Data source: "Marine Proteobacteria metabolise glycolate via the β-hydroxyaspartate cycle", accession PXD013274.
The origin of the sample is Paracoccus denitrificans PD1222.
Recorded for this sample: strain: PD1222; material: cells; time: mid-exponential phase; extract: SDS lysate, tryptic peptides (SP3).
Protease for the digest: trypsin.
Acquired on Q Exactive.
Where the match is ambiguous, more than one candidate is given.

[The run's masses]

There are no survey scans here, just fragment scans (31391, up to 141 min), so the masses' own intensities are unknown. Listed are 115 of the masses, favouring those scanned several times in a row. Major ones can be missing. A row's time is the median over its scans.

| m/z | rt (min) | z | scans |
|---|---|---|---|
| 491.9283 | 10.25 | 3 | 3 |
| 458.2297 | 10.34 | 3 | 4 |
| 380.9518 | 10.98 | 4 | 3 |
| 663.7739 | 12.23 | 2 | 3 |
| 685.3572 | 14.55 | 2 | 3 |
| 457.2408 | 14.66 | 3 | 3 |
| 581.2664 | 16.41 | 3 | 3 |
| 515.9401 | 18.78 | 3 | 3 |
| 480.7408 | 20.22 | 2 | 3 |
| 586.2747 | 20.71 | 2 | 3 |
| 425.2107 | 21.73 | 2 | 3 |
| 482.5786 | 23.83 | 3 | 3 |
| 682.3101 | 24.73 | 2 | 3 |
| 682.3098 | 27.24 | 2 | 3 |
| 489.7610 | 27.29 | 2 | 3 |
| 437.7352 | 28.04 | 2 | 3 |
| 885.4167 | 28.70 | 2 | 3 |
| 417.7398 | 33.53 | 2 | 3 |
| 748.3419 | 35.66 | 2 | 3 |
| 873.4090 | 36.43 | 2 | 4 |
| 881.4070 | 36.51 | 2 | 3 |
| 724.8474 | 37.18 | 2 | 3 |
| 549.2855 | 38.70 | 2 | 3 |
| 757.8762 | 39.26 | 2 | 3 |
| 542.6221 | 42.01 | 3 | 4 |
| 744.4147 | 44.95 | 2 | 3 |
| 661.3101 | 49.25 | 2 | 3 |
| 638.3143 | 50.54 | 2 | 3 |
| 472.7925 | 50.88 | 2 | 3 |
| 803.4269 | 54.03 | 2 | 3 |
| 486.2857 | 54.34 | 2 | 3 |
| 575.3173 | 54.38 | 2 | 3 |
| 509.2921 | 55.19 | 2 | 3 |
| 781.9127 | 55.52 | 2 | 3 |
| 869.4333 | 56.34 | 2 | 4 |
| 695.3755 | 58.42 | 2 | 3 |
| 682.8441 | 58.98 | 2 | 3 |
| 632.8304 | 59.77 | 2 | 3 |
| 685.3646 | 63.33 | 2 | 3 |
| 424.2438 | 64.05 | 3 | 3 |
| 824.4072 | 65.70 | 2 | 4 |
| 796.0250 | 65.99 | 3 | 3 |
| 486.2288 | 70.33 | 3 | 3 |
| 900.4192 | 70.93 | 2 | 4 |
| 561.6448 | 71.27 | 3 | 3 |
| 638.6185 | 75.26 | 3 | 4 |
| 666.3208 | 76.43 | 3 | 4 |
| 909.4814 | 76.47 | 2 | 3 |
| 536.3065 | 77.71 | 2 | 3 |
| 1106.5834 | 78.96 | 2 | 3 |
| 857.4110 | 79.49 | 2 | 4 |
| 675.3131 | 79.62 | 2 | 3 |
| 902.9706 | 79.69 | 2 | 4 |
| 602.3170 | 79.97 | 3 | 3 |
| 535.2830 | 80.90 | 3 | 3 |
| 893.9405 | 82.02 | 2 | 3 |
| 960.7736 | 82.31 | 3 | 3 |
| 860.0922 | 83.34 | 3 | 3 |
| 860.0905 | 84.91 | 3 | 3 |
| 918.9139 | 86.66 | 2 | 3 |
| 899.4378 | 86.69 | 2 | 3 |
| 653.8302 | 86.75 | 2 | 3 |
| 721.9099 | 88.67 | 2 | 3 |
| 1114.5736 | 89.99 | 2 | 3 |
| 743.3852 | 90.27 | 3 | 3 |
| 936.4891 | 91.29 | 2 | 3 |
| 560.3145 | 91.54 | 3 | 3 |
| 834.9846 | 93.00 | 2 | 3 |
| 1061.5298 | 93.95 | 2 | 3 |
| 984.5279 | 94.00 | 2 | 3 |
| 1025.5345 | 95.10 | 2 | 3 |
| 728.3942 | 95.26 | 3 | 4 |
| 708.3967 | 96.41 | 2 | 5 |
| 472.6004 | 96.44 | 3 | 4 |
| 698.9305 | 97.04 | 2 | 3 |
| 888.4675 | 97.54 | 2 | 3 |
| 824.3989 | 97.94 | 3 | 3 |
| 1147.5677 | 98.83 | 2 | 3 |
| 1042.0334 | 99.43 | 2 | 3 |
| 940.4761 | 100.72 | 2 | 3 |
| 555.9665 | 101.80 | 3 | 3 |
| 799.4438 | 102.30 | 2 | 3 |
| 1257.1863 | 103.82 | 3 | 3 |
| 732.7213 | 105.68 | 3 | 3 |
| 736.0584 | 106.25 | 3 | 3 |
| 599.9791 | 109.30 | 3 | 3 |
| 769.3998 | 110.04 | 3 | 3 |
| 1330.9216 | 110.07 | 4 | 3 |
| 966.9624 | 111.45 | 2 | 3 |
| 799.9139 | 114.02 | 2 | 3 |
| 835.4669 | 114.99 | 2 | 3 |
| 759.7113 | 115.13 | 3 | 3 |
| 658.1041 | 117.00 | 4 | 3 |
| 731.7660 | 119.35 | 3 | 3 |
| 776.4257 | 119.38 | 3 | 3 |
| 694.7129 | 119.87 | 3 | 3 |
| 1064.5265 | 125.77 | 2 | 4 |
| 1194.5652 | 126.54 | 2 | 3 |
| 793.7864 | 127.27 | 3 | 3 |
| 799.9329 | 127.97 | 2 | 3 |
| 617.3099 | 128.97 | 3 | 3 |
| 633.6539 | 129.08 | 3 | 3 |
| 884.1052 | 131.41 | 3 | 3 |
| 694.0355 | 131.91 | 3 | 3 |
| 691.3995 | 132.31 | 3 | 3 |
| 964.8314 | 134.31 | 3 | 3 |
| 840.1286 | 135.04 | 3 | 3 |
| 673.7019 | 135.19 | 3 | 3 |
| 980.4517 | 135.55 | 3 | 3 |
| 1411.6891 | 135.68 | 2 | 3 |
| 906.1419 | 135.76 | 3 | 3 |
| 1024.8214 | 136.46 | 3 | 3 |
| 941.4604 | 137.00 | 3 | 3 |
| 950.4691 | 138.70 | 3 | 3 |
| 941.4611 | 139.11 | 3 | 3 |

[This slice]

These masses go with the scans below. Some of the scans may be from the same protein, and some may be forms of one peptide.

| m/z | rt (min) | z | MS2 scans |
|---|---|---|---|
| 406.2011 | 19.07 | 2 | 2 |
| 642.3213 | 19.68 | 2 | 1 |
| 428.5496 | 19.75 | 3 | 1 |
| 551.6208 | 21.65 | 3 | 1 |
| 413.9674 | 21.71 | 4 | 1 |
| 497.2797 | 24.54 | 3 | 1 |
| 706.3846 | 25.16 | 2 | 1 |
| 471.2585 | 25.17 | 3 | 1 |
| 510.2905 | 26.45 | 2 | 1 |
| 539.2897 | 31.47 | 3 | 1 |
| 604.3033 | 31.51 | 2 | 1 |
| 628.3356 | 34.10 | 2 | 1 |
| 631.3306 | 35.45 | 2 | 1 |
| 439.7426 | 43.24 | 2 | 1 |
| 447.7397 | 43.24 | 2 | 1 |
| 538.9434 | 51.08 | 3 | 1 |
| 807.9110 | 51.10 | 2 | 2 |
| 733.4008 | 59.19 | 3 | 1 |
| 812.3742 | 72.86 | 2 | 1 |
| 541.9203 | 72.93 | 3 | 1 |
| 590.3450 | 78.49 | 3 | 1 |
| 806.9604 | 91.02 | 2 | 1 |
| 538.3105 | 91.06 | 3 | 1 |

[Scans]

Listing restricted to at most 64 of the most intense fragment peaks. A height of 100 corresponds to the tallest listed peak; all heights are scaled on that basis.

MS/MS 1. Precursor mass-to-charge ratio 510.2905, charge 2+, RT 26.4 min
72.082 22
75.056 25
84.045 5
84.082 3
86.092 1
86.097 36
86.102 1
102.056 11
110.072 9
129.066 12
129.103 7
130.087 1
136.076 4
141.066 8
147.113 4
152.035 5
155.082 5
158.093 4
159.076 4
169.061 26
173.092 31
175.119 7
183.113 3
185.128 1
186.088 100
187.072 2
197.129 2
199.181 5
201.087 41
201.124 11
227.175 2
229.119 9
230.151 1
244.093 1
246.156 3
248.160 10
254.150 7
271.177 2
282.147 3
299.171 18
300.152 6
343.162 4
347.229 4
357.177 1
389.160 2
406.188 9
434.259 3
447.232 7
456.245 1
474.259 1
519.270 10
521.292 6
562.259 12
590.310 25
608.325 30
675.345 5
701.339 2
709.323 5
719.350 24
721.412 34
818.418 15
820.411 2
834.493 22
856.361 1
Fragment matches: 147.113 is y1 | 248.160 is y2 | 347.229 is y3 | 434.259 is y4 | 521.292 is y5 | 608.325 is y6 | 721.412 is y7 | 834.493 is y8 | 186.088 is b2 | 299.171 is b3 | 129.103 is y1-H2O | 130.087 is y1-NH3 | 230.151 is y2-H2O | 590.310 is y6-H2O | 169.061 is b2-NH3 | 282.147 is b3-NH3 | 158.093 is a2 | 271.177 is a3 | 183.113 is internal-LS-H2O | 199.181 is internal-IL-CO | 201.124 is internal-LS | 227.175 is internal-IL | 72.082 is immonium V | 84.045 is immonium Q-NH3 | 84.082 is immonium K-NH3 | 86.097 is immonium L/I
Top candidate: GQILSSSVTK
Est. probability: 99%
Competing matches: -
From: Polysaccharide export protein (Pden_1559, A1B2B5)
Probable second peptide in the scan: AEVEALC(+57.02)AR [z=2] - 175.119 is y1 | 201.087 is b2 | 246.156 is y2 | 406.188 is y3 | 519.270 is y4 | 719.350 is y6 | 818.418 is y7

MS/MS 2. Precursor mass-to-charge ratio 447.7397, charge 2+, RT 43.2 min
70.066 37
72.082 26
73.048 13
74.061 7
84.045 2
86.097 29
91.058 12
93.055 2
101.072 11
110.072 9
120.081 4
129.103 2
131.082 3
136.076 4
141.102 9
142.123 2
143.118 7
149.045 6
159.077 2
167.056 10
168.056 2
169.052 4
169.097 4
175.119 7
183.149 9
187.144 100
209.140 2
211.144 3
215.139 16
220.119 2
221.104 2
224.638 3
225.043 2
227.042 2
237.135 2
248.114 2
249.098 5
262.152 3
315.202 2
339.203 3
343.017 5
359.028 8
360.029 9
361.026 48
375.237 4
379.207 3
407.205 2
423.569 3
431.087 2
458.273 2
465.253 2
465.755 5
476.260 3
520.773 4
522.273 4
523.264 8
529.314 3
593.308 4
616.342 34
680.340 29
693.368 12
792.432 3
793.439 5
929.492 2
Fragment matches: 175.119 is y1 | 262.152 is y2 | 375.237 is y3 | 522.273 is y4 | 593.308 is y5 | 680.340 is y6 | 215.139 is b2 | 458.273 is y4-CH4SO | 529.314 is y5-CH4SO | 616.342 is y6-CH4SO | 74.061 is a1 | 187.144 is a2 | 86.097 is immonium L/I
Top candidate: TLSAM(+15.99)LSR
Est. probability: 99%
Competing matches: -
From: Polysaccharide export protein (Pden_1559, A1B2B5)

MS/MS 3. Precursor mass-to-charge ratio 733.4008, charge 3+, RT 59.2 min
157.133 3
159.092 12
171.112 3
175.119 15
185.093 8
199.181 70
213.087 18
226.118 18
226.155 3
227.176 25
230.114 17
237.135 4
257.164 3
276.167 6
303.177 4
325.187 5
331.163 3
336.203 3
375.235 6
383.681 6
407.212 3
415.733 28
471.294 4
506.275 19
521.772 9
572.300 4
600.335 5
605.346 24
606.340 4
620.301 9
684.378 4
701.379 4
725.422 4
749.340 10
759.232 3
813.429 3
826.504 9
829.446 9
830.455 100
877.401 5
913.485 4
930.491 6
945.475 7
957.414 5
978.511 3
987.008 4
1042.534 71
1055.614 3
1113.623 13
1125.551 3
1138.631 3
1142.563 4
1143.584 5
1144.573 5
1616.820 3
Fragment matches: 175.119 is y1 | 276.167 is y2 | 375.235 is y3 | 506.275 is y4 | 605.346 is y5 | 303.177 is y5++ | 830.455 is y7 | 415.733 is y7++ | 945.475 is y8 | 1042.534 is y9 | 521.772 is y9++ | 1143.584 is y10 | 572.300 is y10++ | 227.176 is b2 | 826.504 is b7 | 1055.614 is b9 | 813.429 is y7-NH3 | 199.181 is a2 | 185.093 is internal-PD-CO | 213.087 is internal-PD | 226.118 is internal-PQ | 230.114 is internal-TQ | 325.187 is internal-PQV | 331.163 is internal-TQT | 471.294 is internal-ITQK
Top candidate: IITQKLETQTPDPQVMVTR
Est. probability: 99%
Competing matches: -
From: Polysaccharide export protein (Pden_1559, A1B2B5)

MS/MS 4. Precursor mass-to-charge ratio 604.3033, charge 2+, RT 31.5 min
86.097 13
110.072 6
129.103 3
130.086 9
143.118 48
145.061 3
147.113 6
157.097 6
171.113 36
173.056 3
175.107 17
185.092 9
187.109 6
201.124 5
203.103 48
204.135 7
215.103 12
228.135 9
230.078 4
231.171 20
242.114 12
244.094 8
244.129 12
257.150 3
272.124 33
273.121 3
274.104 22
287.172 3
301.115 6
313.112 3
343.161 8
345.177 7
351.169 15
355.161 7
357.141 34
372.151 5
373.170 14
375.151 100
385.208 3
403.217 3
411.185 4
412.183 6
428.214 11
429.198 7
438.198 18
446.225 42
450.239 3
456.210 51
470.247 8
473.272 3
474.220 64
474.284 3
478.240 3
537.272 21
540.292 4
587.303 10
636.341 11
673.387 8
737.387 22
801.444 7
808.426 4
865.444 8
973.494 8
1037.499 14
Fragment matches: 147.113 is y1 | 204.135 is y2 | 351.169 is y3 | 450.239 is y4 | 537.272 is y5 | 636.341 is y6 | 737.387 is y7 | 808.426 is y8 | 865.444 is y9 | 1037.499 is y11 | 171.113 is b2 | 228.135 is b3 | 343.161 is b4 | 129.103 is y1-H2O | 130.086 is y1-NH3 | 187.109 is y2-NH3 | 287.172 is y3-CH4SO | 473.272 is y5-CH4SO | 673.387 is y7-CH4SO | 801.444 is y9-CH4SO | 973.494 is y11-CH4SO | 143.118 is a2 | 230.078 is internal-GDG | 244.094 is internal-AGD | 301.115 is internal-AGDG
Top candidate: VAGDGATVSVM(+15.99)GK
Est. probability: 99%
Competing matches: -
From: Polysaccharide export protein (Pden_1559, A1B2B5)

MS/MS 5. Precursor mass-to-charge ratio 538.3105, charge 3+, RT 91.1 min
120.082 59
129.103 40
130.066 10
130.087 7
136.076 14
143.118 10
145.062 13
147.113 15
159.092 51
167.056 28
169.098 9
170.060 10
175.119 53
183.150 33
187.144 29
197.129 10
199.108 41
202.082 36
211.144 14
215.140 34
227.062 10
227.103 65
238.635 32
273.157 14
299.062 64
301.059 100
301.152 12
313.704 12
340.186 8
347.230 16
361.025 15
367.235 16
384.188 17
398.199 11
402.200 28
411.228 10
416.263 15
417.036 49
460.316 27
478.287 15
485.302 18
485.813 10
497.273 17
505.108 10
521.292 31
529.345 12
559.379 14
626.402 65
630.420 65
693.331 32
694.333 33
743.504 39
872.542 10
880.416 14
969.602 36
Fragment matches: 147.113 is y1 | 347.230 is y3 | 460.316 is y4 | 559.379 is y5 | 630.420 is y6 | 743.504 is y7 | 872.542 is y8 | 969.602 is y9 | 485.302 is y9++ | 145.062 is b2 | 202.082 is b3 | 301.152 is b4 | 402.200 is b5 | 129.103 is y1-H2O | 130.087 is y1-NH3 | 384.188 is b5-H2O | 497.273 is b6-H2O | 273.157 is a4 | 340.186 is internal-IEP | 411.228 is internal-PEIA
Top candidate: SGGVTIEPEIAVITVK
Est. probability: 99%
Competing matches: -
From: Polysaccharide export protein (Pden_1559, A1B2B5)

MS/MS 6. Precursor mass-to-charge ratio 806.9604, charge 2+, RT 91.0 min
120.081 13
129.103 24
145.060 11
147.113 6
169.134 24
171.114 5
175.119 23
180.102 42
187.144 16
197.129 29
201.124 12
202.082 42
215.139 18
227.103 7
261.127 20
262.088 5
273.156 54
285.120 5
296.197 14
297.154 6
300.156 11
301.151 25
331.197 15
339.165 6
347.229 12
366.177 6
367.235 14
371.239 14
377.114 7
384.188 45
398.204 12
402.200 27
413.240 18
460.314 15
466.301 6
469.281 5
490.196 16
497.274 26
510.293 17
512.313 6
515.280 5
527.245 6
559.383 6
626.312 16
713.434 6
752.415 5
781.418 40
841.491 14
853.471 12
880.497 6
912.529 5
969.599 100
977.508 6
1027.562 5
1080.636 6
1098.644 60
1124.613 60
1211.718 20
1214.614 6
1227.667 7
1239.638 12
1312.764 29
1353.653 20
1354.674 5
Same neutral mass as scan 5, in a different charge state and at about the same time. Shared peaks include scan 5's b3, b4, b5, y1, y3, y4, y5 and y9.
Fragment matches: 147.113 is y1 | 347.229 is y3 | 460.314 is y4 | 559.383 is y5 | 969.599 is y9 | 1098.644 is y10 | 1211.718 is y11 | 1312.764 is y12 | 145.060 is b2 | 202.082 is b3 | 301.151 is b4 | 402.200 is b5 | 515.280 is b6 | 129.103 is y1-H2O | 1080.636 is y10-H2O | 384.188 is b5-H2O | 497.274 is b6-H2O | 626.312 is b7-H2O | 273.156 is a4 | 413.240 is internal-EIAV | 510.293 is internal-PEIAV
Top candidate: SGGVTIEPEIAVITVK
Est. probability: 99%
Competing matches: -
From: Polysaccharide export protein (Pden_1559, A1B2B5)
Probable second peptide in the scan: IM(+15.99)NDPFVGSLTFTR [z=2] - 175.119 is y1 | 261.127 is b2 | 490.196 is b4 | 781.418 is y7 | 1027.562 is y9 | 1124.613 is y10 | 1239.638 is y11

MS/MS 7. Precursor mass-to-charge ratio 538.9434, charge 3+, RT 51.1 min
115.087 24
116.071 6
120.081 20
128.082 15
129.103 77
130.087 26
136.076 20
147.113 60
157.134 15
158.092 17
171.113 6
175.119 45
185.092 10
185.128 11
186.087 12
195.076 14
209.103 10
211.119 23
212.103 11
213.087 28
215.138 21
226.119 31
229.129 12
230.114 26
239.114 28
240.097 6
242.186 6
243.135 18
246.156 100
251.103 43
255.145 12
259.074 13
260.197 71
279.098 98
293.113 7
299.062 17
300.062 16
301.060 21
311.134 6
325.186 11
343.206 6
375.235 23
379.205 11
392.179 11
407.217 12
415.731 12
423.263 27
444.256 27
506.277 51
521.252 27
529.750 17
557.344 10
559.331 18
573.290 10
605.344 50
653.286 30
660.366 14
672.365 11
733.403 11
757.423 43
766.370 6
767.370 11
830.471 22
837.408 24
Compared with scan 3, the neutral mass is about 583.37 Da lighter. Recurring here: scan 3's y1, y3, y4, y5 and y7++. Moved by the same mass: scan 3's b7 to 243.135 (b2 here).
Fragment matches: 175.119 is y1 | 375.235 is y3 | 506.277 is y4 | 605.344 is y5 | 733.403 is y6 | 415.731 is y7++ | 243.135 is b2 | 573.290 is b5 | 158.092 is y1-NH3 | 407.217 is y7-NH3++ | 215.138 is a2 | 325.186 is internal-PQV
Top candidate: LETQTPDPQVMVTR
Est. probability: 99%
Competing matches: -
From: Polysaccharide export protein (Pden_1559, A1B2B5)

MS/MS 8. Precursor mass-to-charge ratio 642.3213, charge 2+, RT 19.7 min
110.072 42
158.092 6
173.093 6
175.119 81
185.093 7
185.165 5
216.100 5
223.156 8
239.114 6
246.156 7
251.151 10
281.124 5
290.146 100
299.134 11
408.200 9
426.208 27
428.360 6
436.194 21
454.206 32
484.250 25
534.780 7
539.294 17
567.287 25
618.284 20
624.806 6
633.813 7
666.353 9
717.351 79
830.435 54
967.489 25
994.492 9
Fragment matches: 175.119 is y1 | 290.146 is y2 | 618.284 is y5 | 717.351 is y6 | 830.435 is y7 | 967.489 is y8 | 484.250 is y8++ | 534.780 is y9++ | 216.100 is b3 | 454.206 is b5 | 567.287 is b6 | 666.353 is b7 | 994.492 is b10 | 158.092 is y1-NH3 | 299.134 is b4-H2O | 436.194 is b5-H2O | 426.208 is a5 | 539.294 is a6 | 633.813 is parent-NH3++ | 223.156 is internal-HI-CO | 239.114 is internal-TH | 251.151 is internal-HI | 110.072 is immonium H
Top candidate: GGTTHIVNVDDR
Est. probability: 99%
Competing matches: -
From: Polysaccharide export protein (Pden_1559, A1B2B5)

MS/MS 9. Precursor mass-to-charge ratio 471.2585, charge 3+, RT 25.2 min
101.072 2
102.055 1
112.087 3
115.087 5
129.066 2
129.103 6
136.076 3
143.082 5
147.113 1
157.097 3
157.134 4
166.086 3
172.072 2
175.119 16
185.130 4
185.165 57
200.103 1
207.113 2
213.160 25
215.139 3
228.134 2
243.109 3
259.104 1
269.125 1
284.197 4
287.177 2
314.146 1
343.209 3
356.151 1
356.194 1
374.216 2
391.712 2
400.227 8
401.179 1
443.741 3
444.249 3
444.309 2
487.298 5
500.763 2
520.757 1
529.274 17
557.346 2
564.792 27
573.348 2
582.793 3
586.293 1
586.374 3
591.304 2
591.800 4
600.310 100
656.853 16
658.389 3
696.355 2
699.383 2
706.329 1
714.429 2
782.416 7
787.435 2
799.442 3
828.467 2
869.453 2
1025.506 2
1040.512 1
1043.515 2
Fragment matches: 175.119 is y1 | 444.309 is y3 | 573.348 is y4 | 287.177 is y4++ | 799.442 is y6 | 400.227 is y6++ | 443.741 is y7++ | 500.763 is y8++ | 529.274 is y9++ | 564.792 is y10++ | 600.310 is y11++ | 656.853 is y12++ | 213.160 is b2 | 284.197 is b3 | 782.416 is y6-NH3 | 391.712 is y6-NH3++ | 869.453 is y7-NH3 | 1040.512 is y9-NH3 | 520.757 is y9-NH3++ | 591.304 is y11-H2O++ | 591.800 is y11-NH3++ | 185.165 is a2 | 101.072 is internal-AG-CO | 115.087 is internal-AA-CO | 129.066 is internal-AG | 143.082 is internal-AA | 157.134 is internal-LA-CO | 172.072 is internal-GN | 185.130 is internal-LA | 200.103 is internal-AAG | 243.109 is internal-AGN | 259.104 is internal-GNS | 314.146 is internal-AAGN | 102.055 is immonium E | 112.087 is immonium R-NH3
Top candidate: VLAAGNSPEELRR
Est. probability: 99%
Competing matches: -
From: Polysaccharide export protein (Pden_1559, A1B2B5)

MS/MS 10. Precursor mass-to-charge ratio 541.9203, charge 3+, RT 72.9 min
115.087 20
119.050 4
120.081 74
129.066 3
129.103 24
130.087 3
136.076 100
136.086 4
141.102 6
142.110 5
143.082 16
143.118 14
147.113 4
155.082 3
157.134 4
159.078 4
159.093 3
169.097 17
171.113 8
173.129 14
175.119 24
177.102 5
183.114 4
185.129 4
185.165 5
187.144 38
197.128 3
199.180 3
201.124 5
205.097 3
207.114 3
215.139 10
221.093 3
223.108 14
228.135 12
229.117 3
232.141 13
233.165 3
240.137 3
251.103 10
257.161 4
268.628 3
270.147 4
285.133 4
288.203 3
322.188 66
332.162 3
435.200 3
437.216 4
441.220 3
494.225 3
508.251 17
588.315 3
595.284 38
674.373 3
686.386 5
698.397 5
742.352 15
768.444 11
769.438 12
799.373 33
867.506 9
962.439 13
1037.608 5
Fragment matches: 175.119 is y1 | 322.188 is y2 | 437.216 is y3 | 508.251 is y4 | 595.284 is y5 | 742.352 is y6 | 799.373 is y7 | 962.439 is y8 | 143.082 is b2 | 494.225 is b5 | 115.087 is a2 | 141.102 is internal-PA-CO | 159.078 is internal-AS | 169.097 is internal-PA | 177.102 is internal-GF-CO | 205.097 is internal-GF | 221.093 is internal-YG | 223.108 is internal-SY-CO | 251.103 is internal-SY | 270.147 is internal-TPA | 332.162 is internal-PAY | 120.081 is immonium F | 136.076 is immonium Y
Top candidate: AASYTPAYGFSADFR
Est. probability: 99%
Competing matches: -
From: Polysaccharide export protein (Pden_1559, A1B2B5)

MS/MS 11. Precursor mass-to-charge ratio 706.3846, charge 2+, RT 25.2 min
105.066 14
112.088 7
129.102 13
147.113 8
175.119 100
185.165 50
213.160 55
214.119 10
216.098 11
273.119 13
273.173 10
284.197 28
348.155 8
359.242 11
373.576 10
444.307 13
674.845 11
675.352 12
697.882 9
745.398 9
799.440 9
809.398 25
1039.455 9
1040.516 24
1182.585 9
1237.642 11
Same neutral mass as scan 9, in a different charge state and at about the same time. The peaks in common include that scan's b2, b3, y1, y3 and y6.
Fragment matches: 175.119 is y1 | 444.307 is y3 | 799.440 is y6 | 213.160 is b2 | 284.197 is b3 | 1237.642 is b12 | 1040.516 is y9-NH3 | 1182.585 is y11-NH3 | 185.165 is a2 | 697.882 is parent-NH3++ | 112.088 is immonium R-NH3
Top candidate: VLAAGNSPEELRR
Est. probability: 90%
Competing matches: -
From: Polysaccharide export protein (Pden_1559, A1B2B5)

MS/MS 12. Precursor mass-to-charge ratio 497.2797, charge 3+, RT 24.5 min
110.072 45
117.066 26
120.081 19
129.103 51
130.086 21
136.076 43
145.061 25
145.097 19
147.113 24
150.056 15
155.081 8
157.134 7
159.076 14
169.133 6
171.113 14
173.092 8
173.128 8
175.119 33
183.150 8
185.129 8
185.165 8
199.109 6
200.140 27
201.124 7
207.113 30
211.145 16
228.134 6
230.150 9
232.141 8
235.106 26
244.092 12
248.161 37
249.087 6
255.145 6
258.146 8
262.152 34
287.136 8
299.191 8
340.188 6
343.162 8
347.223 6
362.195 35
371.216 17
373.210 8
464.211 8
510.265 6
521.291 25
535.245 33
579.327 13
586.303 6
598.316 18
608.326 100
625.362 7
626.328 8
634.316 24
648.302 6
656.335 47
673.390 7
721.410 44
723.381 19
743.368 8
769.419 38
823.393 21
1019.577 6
Relative to scan 1, this peptide measures about 470.25 Da heavier. Recurring here: that scan's y1, y2, y5, y6 and y7. Shifted by that mass: that scan's b2 to 656.335 (b7 here), b3 to 769.419 (b8 here).
Fragment matches: 147.113 is y1 | 248.161 is y2 | 521.291 is y5 | 608.326 is y6 | 721.410 is y7 | 1019.577 is y10 | 673.390 is y13++ | 145.061 is b2 | 343.162 is b4 | 656.335 is b7 | 769.419 is b8 | 129.103 is y1-H2O | 130.086 is y1-NH3 | 230.150 is y2-H2O | 510.265 is b6-H2O | 117.066 is a2
Top candidate: SGPTKGQILSSSVTK
Est. probability: 99%
Competing matches: -
From: Polysaccharide export protein (Pden_1559, A1B2B5)

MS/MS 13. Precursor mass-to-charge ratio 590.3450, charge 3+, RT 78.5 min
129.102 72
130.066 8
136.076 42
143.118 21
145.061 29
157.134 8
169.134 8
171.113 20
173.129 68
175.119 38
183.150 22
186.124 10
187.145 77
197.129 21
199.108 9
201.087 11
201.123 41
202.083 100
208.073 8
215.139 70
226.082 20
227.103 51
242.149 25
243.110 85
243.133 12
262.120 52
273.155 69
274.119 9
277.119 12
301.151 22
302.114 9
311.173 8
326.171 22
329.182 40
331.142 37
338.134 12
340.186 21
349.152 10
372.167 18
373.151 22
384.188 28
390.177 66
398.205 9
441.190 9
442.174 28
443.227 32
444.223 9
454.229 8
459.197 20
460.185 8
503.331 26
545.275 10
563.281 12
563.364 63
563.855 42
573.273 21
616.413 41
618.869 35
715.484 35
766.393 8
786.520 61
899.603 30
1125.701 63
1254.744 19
Relative to scan 5, this peptide measures about 156.10 Da heavier. Shared peaks include that scan's b2, b3 and b4. Moved by the same mass: that scan's y3 to 503.331 (y4 here), y4 to 616.413 (y5 here), y5 to 715.484 (y6 here), y6 to 786.520 (y7 here), y7 to 899.603 (y8 here).
Fragment matches: 175.119 is y1 | 503.331 is y4 | 616.413 is y5 | 715.484 is y6 | 786.520 is y7 | 899.603 is y8 | 1125.701 is y10 | 1254.744 is y11 | 145.061 is b2 | 202.083 is b3 | 301.151 is b4 | 618.869 is y11-H2O++ | 384.188 is b5-H2O | 273.155 is a4 | 340.186 is internal-IEP
Top candidate: SGGVTIEPEIAVITVKR
Est. probability: 99%
Competing matches: -
From: Polysaccharide export protein (Pden_1559, A1B2B5)

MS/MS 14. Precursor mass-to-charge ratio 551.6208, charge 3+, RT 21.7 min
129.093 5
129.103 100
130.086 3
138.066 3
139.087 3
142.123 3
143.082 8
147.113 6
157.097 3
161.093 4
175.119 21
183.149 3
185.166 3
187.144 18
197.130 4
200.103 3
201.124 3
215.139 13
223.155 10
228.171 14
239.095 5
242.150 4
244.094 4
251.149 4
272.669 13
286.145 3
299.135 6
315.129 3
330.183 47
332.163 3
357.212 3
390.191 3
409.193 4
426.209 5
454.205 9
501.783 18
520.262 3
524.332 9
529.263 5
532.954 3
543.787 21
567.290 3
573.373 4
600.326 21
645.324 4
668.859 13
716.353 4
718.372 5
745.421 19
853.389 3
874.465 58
Against scan 8, this peptide measures about 369.21 Da heavier. Recurring here: that scan's b5, b6 and y1. Shifted by that mass, divided by the ion's charge: that scan's y8++ to 668.859 (y11++ here).
Fragment matches: 175.119 is y1 | 272.669 is y4++ | 330.183 is y5++ | 543.787 is y9++ | 600.326 is y10++ | 668.859 is y11++ | 454.205 is b5 | 567.290 is b6 | 299.135 is b4-H2O | 426.209 is a5
Top candidate: GGTTHIVNVDDRVNR
Est. probability: 90%
Competing matches: -
From: Polysaccharide export protein (Pden_1559, A1B2B5)

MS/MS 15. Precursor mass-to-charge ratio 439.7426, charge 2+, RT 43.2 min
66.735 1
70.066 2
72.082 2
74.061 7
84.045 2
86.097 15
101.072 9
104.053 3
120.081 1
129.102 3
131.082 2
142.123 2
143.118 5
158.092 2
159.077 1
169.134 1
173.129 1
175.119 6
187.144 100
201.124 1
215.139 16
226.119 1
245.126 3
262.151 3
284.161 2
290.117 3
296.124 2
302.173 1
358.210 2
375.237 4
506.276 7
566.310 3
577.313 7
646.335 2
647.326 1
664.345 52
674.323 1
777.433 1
Against scan 2, the neutral mass is about 15.99 Da lighter. Shared peaks include scan 2's b2, y1, y2 and y3. Moved by the same mass: scan 2's y4 to 506.276, y5 to 577.313, y6 to 664.345.
Fragment matches: 175.119 is y1 | 262.151 is y2 | 375.237 is y3 | 506.276 is y4 | 577.313 is y5 | 664.345 is y6 | 777.433 is y7 | 215.139 is b2 | 302.173 is b3 | 158.092 is y1-NH3 | 245.126 is y2-NH3 | 358.210 is y3-NH3 | 646.335 is y6-H2O | 284.161 is b3-H2O | 74.061 is a1 | 187.144 is a2 | 131.082 is internal-SA-CO | 159.077 is internal-SA | 173.129 is internal-LS-CO | 201.124 is internal-LS | 290.117 is internal-SAM | 86.097 is immonium L/I | 104.053 is immonium M
Top candidate: TLSAMLSR
Est. probability: 99%
Competing matches: -
From: Polysaccharide export protein (Pden_1559, A1B2B5)

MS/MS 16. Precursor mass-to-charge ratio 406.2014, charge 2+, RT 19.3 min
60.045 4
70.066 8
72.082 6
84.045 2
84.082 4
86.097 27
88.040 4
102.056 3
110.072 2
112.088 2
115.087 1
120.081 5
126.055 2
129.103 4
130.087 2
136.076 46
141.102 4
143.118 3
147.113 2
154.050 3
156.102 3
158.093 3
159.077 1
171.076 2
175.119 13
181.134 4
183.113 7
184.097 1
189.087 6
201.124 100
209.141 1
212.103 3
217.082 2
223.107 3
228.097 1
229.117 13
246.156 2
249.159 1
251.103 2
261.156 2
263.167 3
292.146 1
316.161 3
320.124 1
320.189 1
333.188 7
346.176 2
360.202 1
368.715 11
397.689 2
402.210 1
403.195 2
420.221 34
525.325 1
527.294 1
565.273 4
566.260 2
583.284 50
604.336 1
Fragment matches: 175.119 is y1 | 246.156 is y2 | 333.188 is y3 | 420.221 is y4 | 583.284 is y5 | 292.146 is y5++ | 229.117 is b2 | 158.093 is y1-NH3 | 316.161 is y3-NH3 | 402.210 is y4-H2O | 403.195 is y4-NH3 | 565.273 is y5-H2O | 566.260 is y5-NH3 | 88.040 is a1 | 201.124 is a2 | 397.689 is parent-NH3++ | 159.077 is internal-SA | 223.107 is internal-YS-CO | 251.103 is internal-YS | 60.045 is immonium S | 86.097 is immonium L/I | 112.088 is immonium R-NH3 | 136.076 is immonium Y
Top candidate: DLYSSAR
Est. probability: 99%
Competing matches: -
From: Polysaccharide export protein (Pden_1559, A1B2B5)

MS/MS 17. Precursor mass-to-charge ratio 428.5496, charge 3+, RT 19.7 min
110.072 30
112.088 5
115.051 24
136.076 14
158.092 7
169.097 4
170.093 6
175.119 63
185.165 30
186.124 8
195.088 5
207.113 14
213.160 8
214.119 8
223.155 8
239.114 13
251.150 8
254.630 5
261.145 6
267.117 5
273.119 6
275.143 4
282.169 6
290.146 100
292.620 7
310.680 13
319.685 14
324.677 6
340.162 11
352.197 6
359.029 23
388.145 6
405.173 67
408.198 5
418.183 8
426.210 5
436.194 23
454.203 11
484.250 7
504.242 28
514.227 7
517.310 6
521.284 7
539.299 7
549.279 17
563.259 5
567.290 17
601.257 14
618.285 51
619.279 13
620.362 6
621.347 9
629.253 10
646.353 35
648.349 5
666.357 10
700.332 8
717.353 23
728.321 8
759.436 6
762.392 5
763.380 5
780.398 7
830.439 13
The same neutral mass as scan 8, in a different charge state and at about the same time. The peaks in common include that scan's b6, b7, y1, y2, y5, y6, y7 and y8++.
Fragment matches: 175.119 is y1 | 290.146 is y2 | 405.173 is y3 | 504.242 is y4 | 618.285 is y5 | 717.353 is y6 | 830.439 is y7 | 484.250 is y8++ | 115.051 is b2 | 454.203 is b5 | 567.290 is b6 | 666.357 is b7 | 780.398 is b8 | 158.092 is y1-NH3 | 273.119 is y2-NH3 | 388.145 is y3-NH3 | 601.257 is y5-NH3 | 700.332 is y6-NH3 | 436.194 is b5-H2O | 549.279 is b6-H2O | 275.143 is b6-H2O++ | 648.349 is b7-H2O | 324.677 is b7-H2O++ | 762.392 is b8-H2O | 763.380 is b8-NH3 | 426.210 is a5 | 185.165 is internal-IV-CO | 186.124 is internal-VN-CO | 213.160 is internal-IV | 214.119 is internal-VN | 223.155 is internal-HI-CO | 239.114 is internal-TH | 251.150 is internal-HI | 340.162 is internal-TTH | 352.197 is internal-THI | 110.072 is immonium H | 112.088 is immonium R-NH3
Top candidate: GGTTHIVNVDDR
Est. probability: 99%
Competing matches: -
From: Polysaccharide export protein (Pden_1559, A1B2B5)

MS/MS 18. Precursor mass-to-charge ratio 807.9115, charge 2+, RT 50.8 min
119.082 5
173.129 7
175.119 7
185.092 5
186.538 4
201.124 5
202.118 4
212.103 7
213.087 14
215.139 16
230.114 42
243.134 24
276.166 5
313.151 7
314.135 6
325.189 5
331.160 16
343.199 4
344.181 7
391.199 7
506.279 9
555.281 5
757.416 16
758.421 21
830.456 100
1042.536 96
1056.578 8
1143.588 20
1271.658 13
The same neutral mass as scan 7, in a different charge state and at about the same time. The peaks in common include that scan's b2, y1 and y4.
Fragment matches: 175.119 is y1 | 276.166 is y2 | 506.279 is y4 | 830.456 is y7 | 1042.536 is y9 | 1143.588 is y10 | 243.134 is b2 | 344.181 is b3 | 555.281 is b5-H2O | 215.139 is a2 | 173.129 is internal-VT-CO | 185.092 is internal-PD-CO | 201.124 is internal-VT | 202.118 is internal-TQ-CO | 212.103 is internal-TQ-H2O | 213.087 is internal-PD | 230.114 is internal-TQ | 313.151 is internal-TQT-H2O | 314.135 is internal-TPD | 325.189 is internal-PQV | 331.160 is internal-TQT
Top candidate: LETQTPDPQVMVTR
Est. probability: 99%
Competing matches: -
From: Polysaccharide export protein (Pden_1559, A1B2B5)

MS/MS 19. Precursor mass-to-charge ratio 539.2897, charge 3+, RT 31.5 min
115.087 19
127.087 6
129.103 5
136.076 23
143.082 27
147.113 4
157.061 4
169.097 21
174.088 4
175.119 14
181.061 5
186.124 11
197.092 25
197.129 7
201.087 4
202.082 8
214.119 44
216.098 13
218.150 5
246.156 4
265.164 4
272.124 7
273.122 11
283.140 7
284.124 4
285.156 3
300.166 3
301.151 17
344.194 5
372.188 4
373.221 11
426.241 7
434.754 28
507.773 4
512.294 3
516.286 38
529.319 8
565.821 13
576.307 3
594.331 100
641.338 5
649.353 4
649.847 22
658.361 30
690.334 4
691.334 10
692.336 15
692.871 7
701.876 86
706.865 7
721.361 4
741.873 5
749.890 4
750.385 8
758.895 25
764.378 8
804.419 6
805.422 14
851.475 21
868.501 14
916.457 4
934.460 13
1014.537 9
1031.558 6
Fragment matches: 175.119 is y1 | 373.221 is y3 | 529.319 is y4 | 265.164 is y4++ | 658.361 is y5 | 868.501 is y7 | 434.754 is y7++ | 1031.558 is y8 | 516.286 is y8++ | 565.821 is y9++ | 594.331 is y10++ | 701.876 is y12++ | 758.895 is y13++ | 214.119 is b2 | 301.151 is b3 | 512.294 is y4-NH3 | 641.338 is y5-NH3 | 851.475 is y7-NH3 | 426.241 is y7-NH3++ | 1014.537 is y8-NH3 | 507.773 is y8-NH3++ | 649.353 is y11-H2O++ | 649.847 is y11-NH3++ | 692.871 is y12-H2O++ | 749.890 is y13-H2O++ | 750.385 is y13-NH3++ | 197.092 is b2-NH3 | 283.140 is b3-H2O | 284.124 is b3-NH3 | 186.124 is a2 | 174.088 is internal-NS-CO | 202.082 is internal-NS | 216.098 is internal-SQ | 273.122 is internal-SQG | 285.156 is internal-QGV | 372.188 is internal-SQGV | 136.076 is immonium Y
Top candidate: VNSQGVYPIERPTR
Est. probability: 99%
Competing matches: -
From: Polysaccharide export protein (Pden_1559, A1B2B5)

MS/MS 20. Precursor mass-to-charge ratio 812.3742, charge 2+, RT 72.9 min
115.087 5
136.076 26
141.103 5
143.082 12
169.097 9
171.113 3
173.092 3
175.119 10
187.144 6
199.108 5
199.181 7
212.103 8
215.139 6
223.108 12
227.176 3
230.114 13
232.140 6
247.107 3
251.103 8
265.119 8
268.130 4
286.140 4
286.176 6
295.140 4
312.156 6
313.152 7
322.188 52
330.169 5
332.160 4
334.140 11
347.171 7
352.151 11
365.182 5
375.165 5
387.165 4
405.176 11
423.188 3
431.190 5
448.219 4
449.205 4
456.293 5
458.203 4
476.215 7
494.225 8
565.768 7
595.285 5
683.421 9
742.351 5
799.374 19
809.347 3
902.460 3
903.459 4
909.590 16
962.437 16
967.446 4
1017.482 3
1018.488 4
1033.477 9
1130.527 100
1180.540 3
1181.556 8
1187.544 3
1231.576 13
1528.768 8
The same neutral mass as scan 10, in a different charge state and at about the same time. The peaks in common include that scan's b2, b5, y1, y2, y5, y6, y7 and y8.
Fragment matches: 175.119 is y1 | 322.188 is y2 | 595.285 is y5 | 742.351 is y6 | 799.374 is y7 | 962.437 is y8 | 1033.477 is y9 | 1130.527 is y10 | 565.768 is y10++ | 1231.576 is y11 | 143.082 is b2 | 230.114 is b3 | 494.225 is b5 | 1187.544 is b12 | 212.103 is b3-H2O | 375.165 is b4-H2O | 476.215 is b5-H2O | 115.087 is a2 | 141.103 is internal-PA-CO | 169.097 is internal-PA | 171.113 is internal-TP-CO | 199.108 is internal-TP | 223.108 is internal-SY-CO | 247.107 is internal-YT-H2O | 251.103 is internal-SY | 265.119 is internal-YT | 332.160 is internal-PAY | 334.140 is internal-ADF | 352.151 is internal-SYT | 423.188 is internal-ASYT | 449.205 is internal-SYTP | 136.076 is immonium Y
Top candidate: AASYTPAYGFSADFR
Est. probability: 99%
Competing matches: -
From: Polysaccharide export protein (Pden_1559, A1B2B5)

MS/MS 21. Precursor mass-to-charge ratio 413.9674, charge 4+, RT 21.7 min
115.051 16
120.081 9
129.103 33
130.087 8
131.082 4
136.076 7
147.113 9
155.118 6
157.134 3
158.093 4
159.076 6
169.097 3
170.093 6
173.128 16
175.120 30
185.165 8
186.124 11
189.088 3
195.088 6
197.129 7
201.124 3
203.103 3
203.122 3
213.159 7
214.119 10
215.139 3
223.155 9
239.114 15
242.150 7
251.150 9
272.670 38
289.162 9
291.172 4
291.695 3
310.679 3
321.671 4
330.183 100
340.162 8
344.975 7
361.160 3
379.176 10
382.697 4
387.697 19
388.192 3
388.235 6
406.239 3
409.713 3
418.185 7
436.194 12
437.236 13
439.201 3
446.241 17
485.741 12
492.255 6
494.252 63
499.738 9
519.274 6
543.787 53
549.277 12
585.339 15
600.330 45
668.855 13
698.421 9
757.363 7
The same neutral mass as scan 14, in a different charge state and at about the same time. Shared peaks include that scan's y1, y4++, y5++, y9++, y10++ and y11++.
Fragment matches: 175.120 is y1 | 289.162 is y2 | 388.235 is y3 | 272.670 is y4++ | 330.183 is y5++ | 387.697 is y6++ | 437.236 is y7++ | 494.252 is y8++ | 543.787 is y9++ | 600.330 is y10++ | 668.855 is y11++ | 446.241 is y11+++ | 115.051 is b2 | 158.093 is y1-NH3 | 321.671 is y5-NH3++ | 757.363 is y6-NH3 | 485.741 is y8-NH3++ | 436.194 is b5-H2O | 549.277 is b6-H2O | 409.713 is parent-NH3++++ | 131.082 is internal-GT-CO | 159.076 is internal-GT | 185.165 is internal-IV-CO | 186.124 is internal-VN-CO | 203.103 is internal-TT | 213.159 is internal-IV | 214.119 is internal-VN | 223.155 is internal-HI-CO | 239.114 is internal-TH | 251.150 is internal-HI | 340.162 is internal-TTH
Top candidate: GGTTHIVNVDDRVNR
Est. probability: 99%
Competing matches: -
From: Polysaccharide export protein (Pden_1559, A1B2B5)

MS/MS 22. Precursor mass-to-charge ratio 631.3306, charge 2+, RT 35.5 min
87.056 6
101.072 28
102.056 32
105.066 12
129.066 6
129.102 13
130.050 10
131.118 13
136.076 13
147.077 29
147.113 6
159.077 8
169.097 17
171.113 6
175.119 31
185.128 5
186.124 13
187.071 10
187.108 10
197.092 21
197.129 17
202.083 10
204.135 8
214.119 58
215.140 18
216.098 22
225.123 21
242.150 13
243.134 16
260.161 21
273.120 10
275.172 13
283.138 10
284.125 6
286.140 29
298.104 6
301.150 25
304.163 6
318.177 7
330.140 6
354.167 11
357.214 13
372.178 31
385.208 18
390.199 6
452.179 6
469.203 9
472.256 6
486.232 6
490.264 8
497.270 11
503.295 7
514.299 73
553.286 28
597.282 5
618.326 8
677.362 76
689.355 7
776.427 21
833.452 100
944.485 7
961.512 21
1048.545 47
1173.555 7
Compared with scan 19, the neutral mass is about 354.20 Da lighter. The peaks in common include that scan's b2, b3 and y1. Shifted by that mass: scan 19's y5 to 304.163 (y2 here), y7 to 514.299 (y4 here), y8 to 677.362 (y5 here).
Fragment matches: 175.119 is y1 | 304.163 is y2 | 514.299 is y4 | 677.362 is y5 | 776.427 is y6 | 833.452 is y7 | 961.512 is y8 | 1048.545 is y9 | 214.119 is b2 | 301.150 is b3 | 486.232 is b5 | 497.270 is y4-NH3 | 944.485 is y8-NH3 | 472.256 is y8-H2O++ | 197.092 is b2-NH3 | 283.138 is b3-H2O | 284.125 is b3-NH3 | 469.203 is b5-NH3 | 186.124 is a2 | 202.083 is internal-NS | 215.140 is internal-IE-CO | 216.098 is internal-SQ | 225.123 is internal-IE-H2O | 243.134 is internal-IE | 273.120 is internal-SQG | 330.140 is internal-NSQ | 87.056 is immonium N | 101.072 is immonium Q | 102.056 is immonium E | 136.076 is immonium Y
Top candidate: VNSQGVYPIER
Est. probability: 99%
Competing matches: -
From: Polysaccharide export protein (Pden_1559, A1B2B5)

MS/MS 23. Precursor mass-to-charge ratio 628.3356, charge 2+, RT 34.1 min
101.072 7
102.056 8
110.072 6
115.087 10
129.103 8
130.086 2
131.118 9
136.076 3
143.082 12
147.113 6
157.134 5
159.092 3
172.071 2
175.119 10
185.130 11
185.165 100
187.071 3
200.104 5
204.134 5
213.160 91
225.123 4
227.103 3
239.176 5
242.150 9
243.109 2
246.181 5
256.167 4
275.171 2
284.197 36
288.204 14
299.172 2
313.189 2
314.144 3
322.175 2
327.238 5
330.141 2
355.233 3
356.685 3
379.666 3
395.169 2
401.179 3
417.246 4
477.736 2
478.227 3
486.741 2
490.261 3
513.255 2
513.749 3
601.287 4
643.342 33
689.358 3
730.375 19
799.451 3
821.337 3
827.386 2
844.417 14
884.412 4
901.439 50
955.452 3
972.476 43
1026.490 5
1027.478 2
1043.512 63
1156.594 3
Compared with scan 9, this peptide measures about 156.10 Da lighter. Recurring here: that scan's b2, b3 and y1. Shifted by that mass, divided by the ion's charge: scan 9's y4 to 417.246 (y3 here), y6 to 643.342 (y5 here), y10++ to 486.741 (y9++ here).
Fragment matches: 175.119 is y1 | 288.204 is y2 | 417.246 is y3 | 643.342 is y5 | 730.375 is y6 | 844.417 is y7 | 901.439 is y8 | 972.476 is y9 | 486.741 is y9++ | 1043.512 is y10 | 1156.594 is y11 | 213.160 is b2 | 284.197 is b3 | 355.233 is b4 | 356.685 is y6-H2O++ | 827.386 is y7-NH3 | 884.412 is y8-NH3 | 955.452 is y9-NH3 | 477.736 is y9-H2O++ | 478.227 is y9-NH3++ | 1026.490 is y10-NH3 | 513.255 is y10-H2O++ | 513.749 is y10-NH3++ | 185.165 is a2 | 327.238 is a4 | 115.087 is internal-AA-CO | 143.082 is internal-AA | 157.134 is internal-LA-CO | 172.071 is internal-GN | 185.130 is internal-LA | 200.104 is internal-AAG | 227.103 is internal-PE | 243.109 is internal-AGN | 256.167 is internal-LAA | 313.189 is internal-LAAG | 314.144 is internal-AAGN | 330.141 is internal-AGNS | 102.056 is immonium E
Top candidate: VLAAGNSPEELR
Est. probability: 99%
Competing matches: -
From: Polysaccharide export protein (Pden_1559, A1B2B5)

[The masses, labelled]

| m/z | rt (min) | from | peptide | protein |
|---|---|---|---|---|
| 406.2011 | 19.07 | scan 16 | DLYSSAR | Polysaccharide export protein (A1B2B5) |
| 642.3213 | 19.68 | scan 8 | GGTTHIVNVDDR | Polysaccharide export protein (A1B2B5) |
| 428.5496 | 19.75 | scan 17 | GGTTHIVNVDDR | Polysaccharide export protein (A1B2B5) |
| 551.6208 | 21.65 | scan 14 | GGTTHIVNVDDRVNR | Polysaccharide export protein (A1B2B5) |
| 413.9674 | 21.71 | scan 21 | GGTTHIVNVDDRVNR | Polysaccharide export protein (A1B2B5) |
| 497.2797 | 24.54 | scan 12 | SGPTKGQILSSSVTK | Polysaccharide export protein (A1B2B5) |
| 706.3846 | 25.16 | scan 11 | VLAAGNSPEELRR | Polysaccharide export protein (A1B2B5) |
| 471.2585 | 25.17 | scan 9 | VLAAGNSPEELRR | Polysaccharide export protein (A1B2B5) |
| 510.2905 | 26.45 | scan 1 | GQILSSSVTK | Polysaccharide export protein (A1B2B5) |
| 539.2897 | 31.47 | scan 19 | VNSQGVYPIERPTR | Polysaccharide export protein (A1B2B5) |
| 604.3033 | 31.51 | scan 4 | VAGDGATVSVM(+15.99)GK | Polysaccharide export protein (A1B2B5) |
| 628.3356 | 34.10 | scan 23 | VLAAGNSPEELR | Polysaccharide export protein (A1B2B5) |
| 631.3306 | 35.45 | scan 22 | VNSQGVYPIER | Polysaccharide export protein (A1B2B5) |
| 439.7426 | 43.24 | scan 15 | TLSAMLSR | Polysaccharide export protein (A1B2B5) |
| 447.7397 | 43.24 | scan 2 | TLSAM(+15.99)LSR | Polysaccharide export protein (A1B2B5) |
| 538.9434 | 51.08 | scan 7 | LETQTPDPQVMVTR | Polysaccharide export protein (A1B2B5) |
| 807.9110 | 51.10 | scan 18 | LETQTPDPQVMVTR | Polysaccharide export protein (A1B2B5) |
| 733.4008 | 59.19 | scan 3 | IITQKLETQTPDPQVMVTR | Polysaccharide export protein (A1B2B5) |
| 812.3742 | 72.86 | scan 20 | AASYTPAYGFSADFR | Polysaccharide export protein (A1B2B5) |
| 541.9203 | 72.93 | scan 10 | AASYTPAYGFSADFR | Polysaccharide export protein (A1B2B5) |
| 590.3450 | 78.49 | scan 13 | SGGVTIEPEIAVITVKR | Polysaccharide export protein (A1B2B5) |
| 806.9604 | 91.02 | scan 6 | SGGVTIEPEIAVITVK | Polysaccharide export protein (A1B2B5) |
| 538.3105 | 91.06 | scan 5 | SGGVTIEPEIAVITVK | Polysaccharide export protein (A1B2B5) |

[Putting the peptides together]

- Scans 1, 2, 3, 4, 5, 6, 7, 8, 9, 10, 11, 12, 13, 14, 15, 16, 17, 18, 19, 20, 21, 22 and 23: 16 peptides of Polysaccharide export protein (Pden_1559, A1B2B5). These scans cover residues 45-89, 147-230 and 241-247 of its 392 residues.